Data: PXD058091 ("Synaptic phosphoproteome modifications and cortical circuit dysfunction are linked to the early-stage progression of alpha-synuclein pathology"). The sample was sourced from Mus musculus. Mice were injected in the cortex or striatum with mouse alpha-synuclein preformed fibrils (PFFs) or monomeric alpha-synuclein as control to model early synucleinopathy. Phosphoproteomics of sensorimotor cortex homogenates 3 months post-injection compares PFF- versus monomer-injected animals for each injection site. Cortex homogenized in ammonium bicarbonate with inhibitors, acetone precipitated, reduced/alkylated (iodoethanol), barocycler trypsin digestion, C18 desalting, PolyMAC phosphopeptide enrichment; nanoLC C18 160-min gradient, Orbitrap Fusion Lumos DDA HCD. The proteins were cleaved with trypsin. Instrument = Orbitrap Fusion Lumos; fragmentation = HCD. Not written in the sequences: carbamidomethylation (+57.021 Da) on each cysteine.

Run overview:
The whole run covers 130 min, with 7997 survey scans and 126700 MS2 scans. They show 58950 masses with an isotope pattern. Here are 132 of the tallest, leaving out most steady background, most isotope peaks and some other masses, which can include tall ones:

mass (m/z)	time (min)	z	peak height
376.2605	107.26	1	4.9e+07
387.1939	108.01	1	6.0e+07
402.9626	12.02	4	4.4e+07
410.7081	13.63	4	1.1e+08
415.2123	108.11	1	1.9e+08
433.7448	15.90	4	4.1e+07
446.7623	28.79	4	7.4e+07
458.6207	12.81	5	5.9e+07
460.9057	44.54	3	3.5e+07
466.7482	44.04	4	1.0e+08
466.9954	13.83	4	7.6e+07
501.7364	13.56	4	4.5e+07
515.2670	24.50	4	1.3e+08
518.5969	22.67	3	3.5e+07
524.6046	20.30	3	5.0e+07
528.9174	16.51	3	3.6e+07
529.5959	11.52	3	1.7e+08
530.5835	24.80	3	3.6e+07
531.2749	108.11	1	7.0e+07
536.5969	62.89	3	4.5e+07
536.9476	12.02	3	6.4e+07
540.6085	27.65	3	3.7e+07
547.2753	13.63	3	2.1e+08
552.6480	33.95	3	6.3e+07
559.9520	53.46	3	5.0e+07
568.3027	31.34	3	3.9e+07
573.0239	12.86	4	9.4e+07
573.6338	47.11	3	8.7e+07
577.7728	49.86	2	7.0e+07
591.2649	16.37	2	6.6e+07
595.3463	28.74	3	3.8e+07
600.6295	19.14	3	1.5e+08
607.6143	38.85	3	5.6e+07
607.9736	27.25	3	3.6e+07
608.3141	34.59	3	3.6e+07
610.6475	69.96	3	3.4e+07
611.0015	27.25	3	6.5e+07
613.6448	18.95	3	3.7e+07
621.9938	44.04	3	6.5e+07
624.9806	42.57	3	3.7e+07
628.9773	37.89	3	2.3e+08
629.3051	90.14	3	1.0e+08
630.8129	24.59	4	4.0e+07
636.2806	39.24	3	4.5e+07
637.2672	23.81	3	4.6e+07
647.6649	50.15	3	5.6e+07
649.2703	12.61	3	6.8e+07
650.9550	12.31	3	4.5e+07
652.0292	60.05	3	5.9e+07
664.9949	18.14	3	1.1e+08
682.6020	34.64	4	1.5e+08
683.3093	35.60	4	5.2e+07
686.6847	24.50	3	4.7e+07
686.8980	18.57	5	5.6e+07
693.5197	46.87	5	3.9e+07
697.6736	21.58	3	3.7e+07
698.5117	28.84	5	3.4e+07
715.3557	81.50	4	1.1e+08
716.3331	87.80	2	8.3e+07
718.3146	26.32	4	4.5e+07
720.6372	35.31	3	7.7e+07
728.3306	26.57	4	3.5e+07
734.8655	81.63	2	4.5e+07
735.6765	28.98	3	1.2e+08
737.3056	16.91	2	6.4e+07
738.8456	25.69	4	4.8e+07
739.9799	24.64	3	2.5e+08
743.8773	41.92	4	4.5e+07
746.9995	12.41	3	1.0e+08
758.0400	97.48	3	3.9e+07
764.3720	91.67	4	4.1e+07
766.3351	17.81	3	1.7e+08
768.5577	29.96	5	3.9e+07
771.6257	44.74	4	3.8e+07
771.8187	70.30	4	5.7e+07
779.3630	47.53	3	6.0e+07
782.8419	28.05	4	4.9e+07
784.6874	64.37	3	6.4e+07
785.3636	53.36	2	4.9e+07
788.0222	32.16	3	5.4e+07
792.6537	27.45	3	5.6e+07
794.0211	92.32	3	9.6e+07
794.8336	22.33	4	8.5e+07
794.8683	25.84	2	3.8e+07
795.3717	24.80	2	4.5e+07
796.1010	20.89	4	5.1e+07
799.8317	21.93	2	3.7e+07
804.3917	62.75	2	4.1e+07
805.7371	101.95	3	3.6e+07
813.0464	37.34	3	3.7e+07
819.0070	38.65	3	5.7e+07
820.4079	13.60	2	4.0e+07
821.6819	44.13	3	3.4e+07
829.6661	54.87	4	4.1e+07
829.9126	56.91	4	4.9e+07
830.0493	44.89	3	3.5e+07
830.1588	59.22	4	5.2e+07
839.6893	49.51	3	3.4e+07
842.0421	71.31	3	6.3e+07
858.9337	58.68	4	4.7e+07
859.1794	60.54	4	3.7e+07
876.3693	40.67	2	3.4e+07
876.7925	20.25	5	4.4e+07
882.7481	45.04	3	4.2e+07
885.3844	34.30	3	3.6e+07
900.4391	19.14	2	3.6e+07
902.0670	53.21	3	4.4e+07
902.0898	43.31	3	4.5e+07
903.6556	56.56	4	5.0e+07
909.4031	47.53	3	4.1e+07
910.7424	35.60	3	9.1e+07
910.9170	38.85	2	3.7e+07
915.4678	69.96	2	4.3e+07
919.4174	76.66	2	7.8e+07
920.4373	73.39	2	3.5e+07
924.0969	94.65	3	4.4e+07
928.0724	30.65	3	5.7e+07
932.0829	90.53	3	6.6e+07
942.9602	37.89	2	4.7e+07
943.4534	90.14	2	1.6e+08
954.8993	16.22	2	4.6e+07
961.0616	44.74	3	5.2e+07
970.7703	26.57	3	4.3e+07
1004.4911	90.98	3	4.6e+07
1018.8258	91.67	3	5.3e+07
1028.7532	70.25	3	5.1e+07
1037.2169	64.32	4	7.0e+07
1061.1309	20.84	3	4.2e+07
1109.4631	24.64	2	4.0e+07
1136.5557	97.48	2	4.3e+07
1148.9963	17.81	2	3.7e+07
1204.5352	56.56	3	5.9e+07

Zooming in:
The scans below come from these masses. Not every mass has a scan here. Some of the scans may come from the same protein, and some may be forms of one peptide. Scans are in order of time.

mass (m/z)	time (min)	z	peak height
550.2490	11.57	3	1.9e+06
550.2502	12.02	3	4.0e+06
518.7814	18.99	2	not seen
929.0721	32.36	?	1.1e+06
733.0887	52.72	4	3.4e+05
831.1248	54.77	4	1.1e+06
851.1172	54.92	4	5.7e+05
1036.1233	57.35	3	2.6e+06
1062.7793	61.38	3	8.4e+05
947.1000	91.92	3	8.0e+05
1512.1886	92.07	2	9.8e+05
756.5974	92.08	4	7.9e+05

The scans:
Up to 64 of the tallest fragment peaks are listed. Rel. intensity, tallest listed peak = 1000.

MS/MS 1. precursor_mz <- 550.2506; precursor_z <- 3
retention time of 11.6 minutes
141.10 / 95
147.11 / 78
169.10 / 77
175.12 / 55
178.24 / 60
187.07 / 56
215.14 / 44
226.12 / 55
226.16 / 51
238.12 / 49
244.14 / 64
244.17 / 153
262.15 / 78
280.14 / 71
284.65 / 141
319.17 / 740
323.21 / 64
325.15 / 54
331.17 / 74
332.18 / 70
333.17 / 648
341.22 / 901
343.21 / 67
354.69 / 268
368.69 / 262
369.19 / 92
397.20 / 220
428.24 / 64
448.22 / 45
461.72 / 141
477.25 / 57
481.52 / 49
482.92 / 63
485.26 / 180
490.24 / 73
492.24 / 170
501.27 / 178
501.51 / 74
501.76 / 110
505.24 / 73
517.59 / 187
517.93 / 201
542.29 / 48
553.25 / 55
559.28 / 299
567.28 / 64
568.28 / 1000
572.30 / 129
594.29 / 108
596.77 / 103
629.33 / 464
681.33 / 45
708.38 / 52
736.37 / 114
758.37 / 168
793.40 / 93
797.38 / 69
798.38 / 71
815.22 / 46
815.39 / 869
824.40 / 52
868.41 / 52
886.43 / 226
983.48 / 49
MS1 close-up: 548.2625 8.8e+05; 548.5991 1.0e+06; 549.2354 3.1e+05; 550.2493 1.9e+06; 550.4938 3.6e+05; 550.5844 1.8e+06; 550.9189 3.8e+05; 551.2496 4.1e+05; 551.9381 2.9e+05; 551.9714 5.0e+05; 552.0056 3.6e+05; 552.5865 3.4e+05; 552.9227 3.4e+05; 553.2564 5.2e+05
Annotation: y1 at 147.11, y2 at 244.17, y3 at 341.22, y6 at 572.30, y7 at 629.33, y8 at 758.37, y9 at 815.39, y10 at 886.43, y11 at 983.48, y11^2 at 492.24, b2 at 244.14, b3 at 331.17, y2-H2O at 226.16, y3-H2O at 323.21, y9-H2O at 797.38, y10-H2O at 868.41, b6-H3PO4 at 568.28, b6-H3PO4^2 at 284.65, b7-H3PO4^2 at 333.17, b8-H3PO4 at 736.37, b8-H3PO4^2 at 368.69, b9-H3PO4 at 793.40, b9-H3PO4^2 at 397.20, b10-H3PO4^2 at 461.72, b11-H3PO4^2 at 490.24, p-H3PO4^3 at 517.59, int. PA-CO at 141.10, int. PA at 169.10, int. GE at 187.07, int. PAG at 226.12, p-H3PO4^3 M+1 at 517.93, y9-H2O M+1 at 798.38
Possible peptides:
1) SRSPGT[+79.9663]PAGEGSGSPPK, probability 0.80
2) SRS[+79.9663]PGTPAGEGSGSPPK, probability 0.15

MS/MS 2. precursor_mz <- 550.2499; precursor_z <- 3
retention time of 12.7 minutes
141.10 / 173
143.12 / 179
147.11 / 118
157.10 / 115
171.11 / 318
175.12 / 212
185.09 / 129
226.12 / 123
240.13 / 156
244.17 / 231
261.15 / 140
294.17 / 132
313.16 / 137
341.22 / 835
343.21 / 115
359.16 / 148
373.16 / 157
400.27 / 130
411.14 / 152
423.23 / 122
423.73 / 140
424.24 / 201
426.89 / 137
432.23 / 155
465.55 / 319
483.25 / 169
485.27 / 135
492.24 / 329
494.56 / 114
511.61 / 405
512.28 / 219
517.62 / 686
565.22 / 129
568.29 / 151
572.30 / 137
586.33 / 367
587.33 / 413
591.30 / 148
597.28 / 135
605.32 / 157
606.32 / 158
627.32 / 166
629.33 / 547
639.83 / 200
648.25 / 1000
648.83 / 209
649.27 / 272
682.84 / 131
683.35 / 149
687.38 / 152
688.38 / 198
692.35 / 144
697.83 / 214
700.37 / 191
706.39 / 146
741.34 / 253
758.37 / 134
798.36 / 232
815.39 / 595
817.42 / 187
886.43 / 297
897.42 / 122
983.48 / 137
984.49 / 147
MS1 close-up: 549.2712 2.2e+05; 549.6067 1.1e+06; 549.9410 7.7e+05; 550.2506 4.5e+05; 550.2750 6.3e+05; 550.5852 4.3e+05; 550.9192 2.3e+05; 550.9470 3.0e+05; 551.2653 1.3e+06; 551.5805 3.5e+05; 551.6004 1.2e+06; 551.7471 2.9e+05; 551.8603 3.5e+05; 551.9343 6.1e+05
Annotation: y1 at 147.11, y2 at 244.17, y3 at 341.22, y3^2 at 171.11, y5 at 485.27, y6 at 572.30, y7 at 629.33, y8 at 758.37, y9 at 815.39, y10 at 886.43, y11 at 983.48, y11^2 at 492.24, b3 at 411.14, b5 at 565.22, y8-NH3 at 741.34, y9-NH3 at 798.36, b3-H3PO4 at 313.16, b6-H3PO4 at 568.29, b6-H2O at 648.25, b7-H2O^2 at 373.16, int. SP-CO at 157.10, int. SP at 185.09, int. PAG at 226.12, y11 M+1 at 984.49
Possible peptides:
1) SRS[+79.9663]PGTPAGEGSGSPPK, probability 0.65
2) S[+79.9663]RSPGTPAGEGSGSPPK, probability 0.30

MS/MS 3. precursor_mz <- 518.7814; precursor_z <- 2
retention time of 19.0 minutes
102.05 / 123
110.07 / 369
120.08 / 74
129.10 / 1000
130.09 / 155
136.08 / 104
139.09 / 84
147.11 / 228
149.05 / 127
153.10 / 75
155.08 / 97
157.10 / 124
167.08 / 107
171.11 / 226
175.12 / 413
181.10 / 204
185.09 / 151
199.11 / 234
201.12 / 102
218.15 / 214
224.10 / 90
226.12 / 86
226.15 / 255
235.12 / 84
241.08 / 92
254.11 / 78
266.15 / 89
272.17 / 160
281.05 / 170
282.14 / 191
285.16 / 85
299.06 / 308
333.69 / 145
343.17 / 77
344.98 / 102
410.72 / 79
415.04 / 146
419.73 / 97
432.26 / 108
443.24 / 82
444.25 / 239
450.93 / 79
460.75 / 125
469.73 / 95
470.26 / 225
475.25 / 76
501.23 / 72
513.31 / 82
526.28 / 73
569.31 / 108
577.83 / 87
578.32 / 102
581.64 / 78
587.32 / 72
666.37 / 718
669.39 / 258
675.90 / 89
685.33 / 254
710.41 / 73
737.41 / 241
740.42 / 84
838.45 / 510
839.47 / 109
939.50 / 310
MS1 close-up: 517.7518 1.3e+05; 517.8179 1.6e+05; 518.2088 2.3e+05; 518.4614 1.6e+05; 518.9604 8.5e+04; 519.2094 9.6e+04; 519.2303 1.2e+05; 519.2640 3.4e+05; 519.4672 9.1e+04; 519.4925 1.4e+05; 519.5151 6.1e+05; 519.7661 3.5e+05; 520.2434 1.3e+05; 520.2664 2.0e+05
Annotation: y1 at 175.12, y3 at 432.26, y4 at 569.31, y4^2 at 285.16, y5 at 666.37, y5^2 at 333.69, y6 at 737.41, y7 at 838.45, y7^2 at 419.73, y8 at 939.50, y8^2 at 470.26, b2 at 199.11, y7-H2O^2 at 410.72, b2-H2O at 181.10, b3-H2O at 282.14, a2 at 171.11, imm(E) at 102.05, imm(H) at 110.07
Possible peptides:
1) PTTAPHKER, probability 0.99

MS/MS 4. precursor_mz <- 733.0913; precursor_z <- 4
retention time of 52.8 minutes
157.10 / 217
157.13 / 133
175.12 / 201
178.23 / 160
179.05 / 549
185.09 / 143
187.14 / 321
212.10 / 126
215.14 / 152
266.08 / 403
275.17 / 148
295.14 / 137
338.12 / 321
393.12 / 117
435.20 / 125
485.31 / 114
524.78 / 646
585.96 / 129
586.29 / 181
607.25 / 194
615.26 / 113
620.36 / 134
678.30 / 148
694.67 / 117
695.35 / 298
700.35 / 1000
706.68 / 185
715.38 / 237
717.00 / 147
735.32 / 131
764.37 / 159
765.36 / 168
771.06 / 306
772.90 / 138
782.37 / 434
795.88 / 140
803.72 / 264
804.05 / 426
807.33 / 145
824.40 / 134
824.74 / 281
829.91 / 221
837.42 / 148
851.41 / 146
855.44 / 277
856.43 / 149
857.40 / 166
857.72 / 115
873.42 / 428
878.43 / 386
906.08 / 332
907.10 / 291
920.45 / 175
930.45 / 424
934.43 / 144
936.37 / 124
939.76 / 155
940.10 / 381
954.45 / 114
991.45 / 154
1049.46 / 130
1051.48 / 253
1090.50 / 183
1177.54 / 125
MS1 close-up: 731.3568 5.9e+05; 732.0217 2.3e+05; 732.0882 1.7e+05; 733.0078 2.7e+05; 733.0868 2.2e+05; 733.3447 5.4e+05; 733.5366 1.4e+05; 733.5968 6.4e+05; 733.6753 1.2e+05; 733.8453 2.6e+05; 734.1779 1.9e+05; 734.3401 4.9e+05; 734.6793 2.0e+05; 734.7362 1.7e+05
Annotation: y4 at 435.20, y6 at 607.25, y7 at 678.30, y8 at 807.33, y9 at 936.37, y10 at 1049.46, y11 at 1177.54, y16^2 at 829.91, y17^2 at 878.43, y17^3 at 585.96, b2 at 185.09, b8 at 782.37, b8-H2O at 764.37, a2 at 157.10, y17^3 M+1 at 586.29
Possible peptides:
1) SPPDQSAVPNT[+79.9663]PPSTPVKLEEAGDGCAK, probability 0.75
2) SPPDQS[+79.9663]AVPNTPPSTPVKLEEAGDGCAK, probability 0.10

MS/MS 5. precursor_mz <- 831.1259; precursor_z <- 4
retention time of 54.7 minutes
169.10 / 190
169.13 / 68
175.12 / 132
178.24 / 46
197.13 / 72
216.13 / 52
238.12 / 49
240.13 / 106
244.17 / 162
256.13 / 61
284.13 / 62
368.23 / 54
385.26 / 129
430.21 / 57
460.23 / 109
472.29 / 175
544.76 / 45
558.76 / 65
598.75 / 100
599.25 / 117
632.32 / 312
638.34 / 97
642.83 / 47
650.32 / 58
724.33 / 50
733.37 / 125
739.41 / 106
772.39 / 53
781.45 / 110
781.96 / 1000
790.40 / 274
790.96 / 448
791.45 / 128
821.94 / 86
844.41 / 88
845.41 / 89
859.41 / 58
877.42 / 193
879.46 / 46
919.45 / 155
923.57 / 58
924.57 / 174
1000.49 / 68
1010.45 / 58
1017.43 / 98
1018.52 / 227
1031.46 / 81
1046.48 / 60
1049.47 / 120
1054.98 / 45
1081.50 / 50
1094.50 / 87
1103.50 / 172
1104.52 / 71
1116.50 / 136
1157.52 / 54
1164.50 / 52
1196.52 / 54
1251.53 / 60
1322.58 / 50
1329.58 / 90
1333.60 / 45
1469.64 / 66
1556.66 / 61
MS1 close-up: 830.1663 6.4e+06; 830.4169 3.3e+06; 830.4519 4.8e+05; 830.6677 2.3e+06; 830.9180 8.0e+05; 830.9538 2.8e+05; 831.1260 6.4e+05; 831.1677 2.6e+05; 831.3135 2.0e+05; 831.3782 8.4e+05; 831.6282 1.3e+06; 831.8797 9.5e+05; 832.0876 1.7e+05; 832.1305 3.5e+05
Annotation: y1 at 175.12, y3 at 385.26, y4 at 472.29, y5 at 632.32, y6 at 733.37, y7 at 790.40, y8 at 877.42, y10 at 1049.47, y11 at 1164.50, y12 at 1251.53, y14 at 1469.64, y15 at 1556.66, y21^2 at 1054.98, y22^2 at 1103.50, b2 at 216.13, b8 at 1017.43, b9 at 1116.50, b9^2 at 558.76, y3-NH3 at 368.23, y7-H2O at 772.39, y8-H2O at 859.41, y8-H2O^2 at 430.21, y10-H2O at 1031.46, y20-H2O^2 at 1010.45, y22-H2O^2 at 1094.50, b8-H3PO4 at 919.45, b8-H3PO4^2 at 460.23, b9-H3PO4 at 1018.52, b10-NH3 at 1196.52, int. PA at 169.10, int. VP-CO at 169.13, int. VP at 197.13, int. PAS-H2O at 238.12, int. PAS at 256.13
Possible peptides:
1) SKKYS[+79.9663]DVEVPASVTGHSFASDGDSGTCSPLR, probability 0.80
2) S[+79.9663]KKYSDVEVPASVTGHSFASDGDSGTCSPLR, probability 0.20

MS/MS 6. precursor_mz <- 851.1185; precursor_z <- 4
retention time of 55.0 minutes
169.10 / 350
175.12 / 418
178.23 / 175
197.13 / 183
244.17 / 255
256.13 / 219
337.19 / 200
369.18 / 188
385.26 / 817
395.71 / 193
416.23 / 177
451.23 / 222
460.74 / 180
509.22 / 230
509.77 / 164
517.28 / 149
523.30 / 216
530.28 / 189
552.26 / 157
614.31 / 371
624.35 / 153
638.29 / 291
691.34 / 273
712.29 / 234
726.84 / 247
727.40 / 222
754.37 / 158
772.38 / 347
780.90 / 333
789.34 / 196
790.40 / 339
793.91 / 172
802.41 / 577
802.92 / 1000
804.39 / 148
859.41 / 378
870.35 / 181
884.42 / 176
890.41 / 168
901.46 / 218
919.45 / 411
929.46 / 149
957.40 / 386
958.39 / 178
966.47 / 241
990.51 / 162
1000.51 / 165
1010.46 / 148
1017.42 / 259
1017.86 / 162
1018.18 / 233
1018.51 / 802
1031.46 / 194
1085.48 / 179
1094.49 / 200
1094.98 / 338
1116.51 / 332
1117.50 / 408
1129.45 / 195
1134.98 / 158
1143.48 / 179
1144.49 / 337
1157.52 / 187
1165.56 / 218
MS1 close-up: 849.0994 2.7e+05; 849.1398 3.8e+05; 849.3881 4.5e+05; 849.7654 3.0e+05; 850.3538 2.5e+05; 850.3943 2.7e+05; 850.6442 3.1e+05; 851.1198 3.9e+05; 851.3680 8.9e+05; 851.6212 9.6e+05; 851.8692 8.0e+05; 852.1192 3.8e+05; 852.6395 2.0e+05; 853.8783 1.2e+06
Annotation: y1 at 175.12, y3 at 385.26, y4 at 552.26, y5 at 712.29, y7 at 870.35, y8 at 957.40, y10 at 1129.45, y22^2 at 1143.48, b8 at 1017.42, b8^2 at 509.22, b9 at 1116.51, y5-H3PO4 at 614.31, y7-H3PO4 at 772.38, y8-H3PO4 at 859.41, y10-H3PO4 at 1031.46, y20-H3PO4^2 at 1010.46, y22-H3PO4^2 at 1094.49, y22-NH3^2 at 1134.98, b6-H3PO4 at 691.34, b7-H3PO4 at 790.40, b7-H3PO4^2 at 395.71, b8-H3PO4 at 919.45, b9-H3PO4 at 1018.51, b9-H3PO4^2 at 509.77, b13-H2O^2 at 726.84, int. PA at 169.10, int. VP at 197.13, int. PAS at 256.13, b9 M+1 at 1117.50
Possible peptides:
1) SKKYS[+79.9663]DVEVPASVTGHSFASDGDSGTCS[+79.9663]PLR, probability 0.50
2) S[+79.9663]KKYSDVEVPASVTGHSFASDGDSGTCS[+79.9663]PLR, probability 0.40

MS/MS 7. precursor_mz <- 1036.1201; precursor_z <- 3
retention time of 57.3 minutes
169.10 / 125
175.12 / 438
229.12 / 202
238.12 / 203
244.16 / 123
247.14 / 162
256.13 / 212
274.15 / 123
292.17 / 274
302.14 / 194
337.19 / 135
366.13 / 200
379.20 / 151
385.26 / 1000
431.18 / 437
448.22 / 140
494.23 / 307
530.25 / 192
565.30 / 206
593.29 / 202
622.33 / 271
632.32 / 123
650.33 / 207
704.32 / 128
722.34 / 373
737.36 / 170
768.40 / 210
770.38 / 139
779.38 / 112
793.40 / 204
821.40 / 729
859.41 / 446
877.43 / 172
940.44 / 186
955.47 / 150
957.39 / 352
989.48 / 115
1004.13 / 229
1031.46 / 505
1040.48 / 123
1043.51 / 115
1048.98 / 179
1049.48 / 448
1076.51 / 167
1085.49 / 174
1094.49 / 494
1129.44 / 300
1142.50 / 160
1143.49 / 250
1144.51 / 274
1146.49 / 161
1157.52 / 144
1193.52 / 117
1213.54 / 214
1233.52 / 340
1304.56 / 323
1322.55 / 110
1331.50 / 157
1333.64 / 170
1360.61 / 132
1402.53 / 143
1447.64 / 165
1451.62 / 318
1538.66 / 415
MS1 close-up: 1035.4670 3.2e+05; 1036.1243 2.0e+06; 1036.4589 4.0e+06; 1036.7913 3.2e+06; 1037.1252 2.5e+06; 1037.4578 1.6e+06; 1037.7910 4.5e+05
Annotation: y1 at 175.12, y3 at 385.26, y8 at 957.39, y10 at 1129.44, y12 at 1331.50, y13 at 1402.53, y22^2 at 1143.49, b2 at 292.17, b3 at 379.20, b4 at 494.23, b5 at 593.29, b6 at 722.34, b7 at 821.40, b9 at 989.48, b10 at 1076.51, b15^2 at 779.38, y8-H3PO4 at 859.41, y10-H3PO4 at 1031.46, y11-H3PO4 at 1146.49, y12-H3PO4 at 1233.52, y13-H3PO4 at 1304.56, y14-H3PO4 at 1451.62, y15-H3PO4 at 1538.66, y22-H3PO4^2 at 1094.49, b2-H2O at 274.15, b6-H2O at 704.32, b10-NH3^2 at 530.25, b15-H2O^2 at 770.38, a5 at 565.30, int. PA at 169.10, int. VE at 229.12, int. PAS-H2O at 238.12, int. PAS at 256.13, int. SDV at 302.14, int. YSD at 366.13, int. SDVE at 431.18
Possible peptides:
1) KYSDVEVPASVTGHSFASDGDSGTCS[+79.9663]PLR, probability 0.45
2) KYSDVEVPASVTGHSFASDGDSGT[+79.9663]CSPLR, probability 0.40
3) KYSDVEVPASVTGHSFASDGDS[+79.9663]GTCSPLR, probability 0.15

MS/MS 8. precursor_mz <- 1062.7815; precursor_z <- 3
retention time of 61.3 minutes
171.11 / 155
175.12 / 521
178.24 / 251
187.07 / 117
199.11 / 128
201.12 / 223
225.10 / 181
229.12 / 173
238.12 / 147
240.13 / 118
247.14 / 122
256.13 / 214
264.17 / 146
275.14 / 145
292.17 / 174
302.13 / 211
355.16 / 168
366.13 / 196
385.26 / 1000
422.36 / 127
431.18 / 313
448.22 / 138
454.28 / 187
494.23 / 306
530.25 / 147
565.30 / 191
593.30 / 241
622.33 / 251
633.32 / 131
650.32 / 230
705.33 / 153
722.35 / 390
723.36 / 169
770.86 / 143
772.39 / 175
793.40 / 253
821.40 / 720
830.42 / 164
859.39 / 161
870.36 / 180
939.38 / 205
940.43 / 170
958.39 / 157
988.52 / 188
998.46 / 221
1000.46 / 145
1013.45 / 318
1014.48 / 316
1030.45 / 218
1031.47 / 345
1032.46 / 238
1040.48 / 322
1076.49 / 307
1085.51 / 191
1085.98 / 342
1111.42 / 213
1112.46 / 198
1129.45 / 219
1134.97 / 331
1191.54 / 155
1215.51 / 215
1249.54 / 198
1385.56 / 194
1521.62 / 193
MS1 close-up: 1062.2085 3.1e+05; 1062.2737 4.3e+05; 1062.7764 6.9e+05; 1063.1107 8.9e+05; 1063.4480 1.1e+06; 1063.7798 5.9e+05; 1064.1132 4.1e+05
Annotation: y1 at 175.12, y3 at 385.26, y7 at 870.36, b2 at 292.17, b4 at 494.23, b5 at 593.30, b6 at 722.35, b7 at 821.40, y4-H3PO4 at 454.28, y7-H3PO4 at 772.39, y8-H3PO4 at 939.38, y10-H3PO4 at 1111.42, b2-NH3 at 275.14, b10-NH3^2 at 530.25, b15-NH3^2 at 770.86, a2 at 264.17, a5 at 565.30, int. PAS-H2O at 238.12, int. PAS at 256.13, int. SDV at 302.13, int. YSD at 366.13, int. SDVE at 431.18
Possible peptides:
1) KYSDVEVPASVTGHSFASDGDS[+79.9663]GTCS[+79.9663]PLR, probability 0.75
2) KYSDVEVPASVTGHSFAS[+79.9663]DGDSGTCS[+79.9663]PLR, probability 0.05

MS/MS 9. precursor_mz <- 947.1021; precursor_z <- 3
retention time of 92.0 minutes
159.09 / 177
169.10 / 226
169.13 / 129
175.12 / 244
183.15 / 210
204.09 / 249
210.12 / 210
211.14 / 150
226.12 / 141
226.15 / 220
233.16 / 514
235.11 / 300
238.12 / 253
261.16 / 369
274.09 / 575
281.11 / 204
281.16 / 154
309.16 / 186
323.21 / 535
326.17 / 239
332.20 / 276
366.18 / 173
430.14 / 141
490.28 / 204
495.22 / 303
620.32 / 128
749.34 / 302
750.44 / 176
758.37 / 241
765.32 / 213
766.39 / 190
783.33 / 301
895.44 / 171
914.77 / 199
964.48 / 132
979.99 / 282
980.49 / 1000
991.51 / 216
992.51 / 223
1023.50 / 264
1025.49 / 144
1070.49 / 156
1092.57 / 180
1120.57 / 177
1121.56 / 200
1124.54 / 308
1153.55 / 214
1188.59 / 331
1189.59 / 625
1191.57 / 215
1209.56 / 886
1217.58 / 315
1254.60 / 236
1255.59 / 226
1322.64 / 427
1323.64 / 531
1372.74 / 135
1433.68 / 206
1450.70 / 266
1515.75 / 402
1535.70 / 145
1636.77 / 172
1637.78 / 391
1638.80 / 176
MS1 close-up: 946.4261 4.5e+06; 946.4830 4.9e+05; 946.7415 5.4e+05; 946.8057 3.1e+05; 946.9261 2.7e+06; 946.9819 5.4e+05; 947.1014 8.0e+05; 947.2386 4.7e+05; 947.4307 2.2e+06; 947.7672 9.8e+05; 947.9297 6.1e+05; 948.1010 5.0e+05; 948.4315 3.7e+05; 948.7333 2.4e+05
Annotation: y1 at 175.12, y3^2 at 210.12, y4 at 490.28, y6 at 766.39, y7 at 895.44, y8 at 1023.50, y10 at 1209.56, y11 at 1322.64, y12 at 1450.70, y13 at 1636.77, y16^2 at 979.99, y21^2 at 1188.59, y12-NH3 at 1433.68, b3-H3PO4 at 238.12, b4-H3PO4 at 309.16, b5-H3PO4 at 366.18, b6-H3PO4 at 495.22, b10-H3PO4 at 783.33, int. PAG at 226.12, int. PPK at 323.21, imm(W) at 159.09, y11 M+1 at 1323.64
Possible peptides:
1) GT[+79.9663]PAGEGSGSPPKWQIGEQEFEALMR, probability 0.50
2) GTPAGEGSGS[+79.9663]PPKWQIGEQEFEALMR, probability 0.40
3) GTPAGEGS[+79.9663]GSPPKWQIGEQEFEALMR, probability 0.10

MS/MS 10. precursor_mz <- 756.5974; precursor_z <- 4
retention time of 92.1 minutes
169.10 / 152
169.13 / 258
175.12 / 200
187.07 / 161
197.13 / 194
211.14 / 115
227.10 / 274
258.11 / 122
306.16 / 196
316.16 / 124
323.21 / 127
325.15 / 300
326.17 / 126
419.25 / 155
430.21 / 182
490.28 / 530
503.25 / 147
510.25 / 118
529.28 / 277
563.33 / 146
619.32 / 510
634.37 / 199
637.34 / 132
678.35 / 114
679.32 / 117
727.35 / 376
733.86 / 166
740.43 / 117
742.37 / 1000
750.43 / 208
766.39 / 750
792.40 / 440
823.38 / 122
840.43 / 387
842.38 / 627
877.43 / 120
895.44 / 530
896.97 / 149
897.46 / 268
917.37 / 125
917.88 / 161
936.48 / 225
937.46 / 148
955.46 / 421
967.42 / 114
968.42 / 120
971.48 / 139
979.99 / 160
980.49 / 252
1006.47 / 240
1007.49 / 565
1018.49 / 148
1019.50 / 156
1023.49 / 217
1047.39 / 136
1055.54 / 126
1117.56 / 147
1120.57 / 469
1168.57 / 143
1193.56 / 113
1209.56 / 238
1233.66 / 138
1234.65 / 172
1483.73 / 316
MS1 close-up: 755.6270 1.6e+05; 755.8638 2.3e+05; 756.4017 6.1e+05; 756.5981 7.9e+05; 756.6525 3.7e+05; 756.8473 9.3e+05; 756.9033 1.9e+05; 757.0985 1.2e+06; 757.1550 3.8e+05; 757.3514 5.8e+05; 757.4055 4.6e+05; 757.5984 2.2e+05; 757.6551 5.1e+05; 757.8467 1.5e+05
Annotation: y1 at 175.12, y2 at 306.16, y3 at 419.25, y4 at 490.28, y5 at 619.32, y6 at 766.39, y7 at 895.44, y8 at 1023.49, y10 at 1209.56, y16^2 at 979.99, y7-H2O at 877.43, y8-NH3 at 1006.47, y8-H2O^2 at 503.25, y16-NH3^2 at 971.48, b4-H3PO4 at 325.15, b12-H3PO4 at 967.42, b12-H2O at 1047.39, int. AGE at 258.11, int. PPK at 323.21, int. PPKWQ at 637.34, int. PPKWQI at 750.43, b12-H3PO4 M+1 at 968.42, y16^2 M+1 at 980.49
Possible peptides:
1) S[+79.9663]PGTPAGEGSGSPPKWQIGEQEFEALMR, probability 0.55
2) SPGT[+79.9663]PAGEGSGSPPKWQIGEQEFEALMR, probability 0.20
3) SPGTPAGEGSGS[+79.9663]PPKWQIGEQEFEALMR, probability 0.05

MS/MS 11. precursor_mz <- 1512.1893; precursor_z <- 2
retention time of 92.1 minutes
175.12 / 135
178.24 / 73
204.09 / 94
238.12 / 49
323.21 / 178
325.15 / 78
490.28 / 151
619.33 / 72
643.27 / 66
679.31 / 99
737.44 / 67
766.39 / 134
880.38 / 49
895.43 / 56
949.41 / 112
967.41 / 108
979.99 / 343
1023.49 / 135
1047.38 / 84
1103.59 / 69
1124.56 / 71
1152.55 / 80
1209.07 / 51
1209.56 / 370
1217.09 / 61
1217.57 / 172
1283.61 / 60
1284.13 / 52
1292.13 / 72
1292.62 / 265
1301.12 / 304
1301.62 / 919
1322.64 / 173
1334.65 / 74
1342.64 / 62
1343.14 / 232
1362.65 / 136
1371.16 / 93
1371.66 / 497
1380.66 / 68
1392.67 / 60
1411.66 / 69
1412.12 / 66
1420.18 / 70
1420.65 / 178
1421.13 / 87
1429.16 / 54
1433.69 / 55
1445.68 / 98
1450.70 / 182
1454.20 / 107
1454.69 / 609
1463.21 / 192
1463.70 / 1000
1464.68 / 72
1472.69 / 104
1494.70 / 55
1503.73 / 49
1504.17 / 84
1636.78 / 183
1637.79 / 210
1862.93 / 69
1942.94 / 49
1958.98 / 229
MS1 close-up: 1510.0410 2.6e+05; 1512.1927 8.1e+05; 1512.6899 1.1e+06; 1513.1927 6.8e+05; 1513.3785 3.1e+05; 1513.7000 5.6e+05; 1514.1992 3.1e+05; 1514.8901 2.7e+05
Annotation: y1 at 175.12, y4 at 490.28, y5 at 619.33, y6 at 766.39, y7 at 895.43, y8 at 1023.49, y9 at 1152.55, y10 at 1209.56, y11 at 1322.64, y12 at 1450.70, y13 at 1636.78, y16 at 1958.98, y16^2 at 979.99, y22^2 at 1217.09, y24^2 at 1301.12, y12-NH3 at 1433.69, y24-H2O^2 at 1292.13, y24-NH3^2 at 1292.62, y25-H3PO4^2 at 1342.64, y26-H3PO4^2 at 1371.16, b4-H3PO4 at 325.15, b8-H3PO4 at 679.31, b11-H3PO4 at 880.38, b12-H3PO4 at 967.41, b12-H2O at 1047.38, p-H3PO4^2 at 1463.21, int. PPK at 323.21, y24^2 M+1 at 1301.62, y13 M+1 at 1637.79
Possible peptides:
1) SPGT[+79.9663]PAGEGSGSPPKWQIGEQEFEALMR, probability 0.80
2) S[+79.9663]PGTPAGEGSGSPPKWQIGEQEFEALMR, probability 0.15

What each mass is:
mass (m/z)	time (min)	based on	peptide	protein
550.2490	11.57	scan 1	SRSPGT[+79.9663]PAGEGSGSPPK (site uncertain)	Add1
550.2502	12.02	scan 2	SRS[+79.9663]PGTPAGEGSGSPPK (site uncertain)	Add1
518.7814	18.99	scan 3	PTTAPHKER	Add1
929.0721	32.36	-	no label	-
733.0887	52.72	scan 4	SPPDQSAVPNT[+79.9663]PPSTPVKLEEAGDGCAK (site uncertain)	a variant or close relative of Add1
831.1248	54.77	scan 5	SKKYS[+79.9663]DVEVPASVTGHSFASDGDSGTCSPLR (site uncertain)	Add1
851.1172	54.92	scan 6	SKKYS[+79.9663]DVEVPASVTGHSFASDGDSGTCS[+79.9663]PLR (site uncertain)	Add1
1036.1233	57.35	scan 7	KYSDVEVPASVTGHSFASDGDSGTCS[+79.9663]PLR (site uncertain)	Add1
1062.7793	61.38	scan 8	KYSDVEVPASVTGHSFASDGDS[+79.9663]GTCS[+79.9663]PLR (site uncertain)	Add1
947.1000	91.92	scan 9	GT[+79.9663]PAGEGSGSPPKWQIGEQEFEALMR (site uncertain)	Add1
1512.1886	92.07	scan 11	SPGT[+79.9663]PAGEGSGSPPKWQIGEQEFEALMR (site uncertain)	Add1
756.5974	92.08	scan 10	S[+79.9663]PGTPAGEGSGSPPKWQIGEQEFEALMR (site uncertain)	Add1

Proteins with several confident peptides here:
- Scans 1, 2, 3, 4, 5, 6, 7, 8, 9, 10 and 11: 7 peptides of Alpha-adducin (Add1, Q9QYC0) or of its close relatives.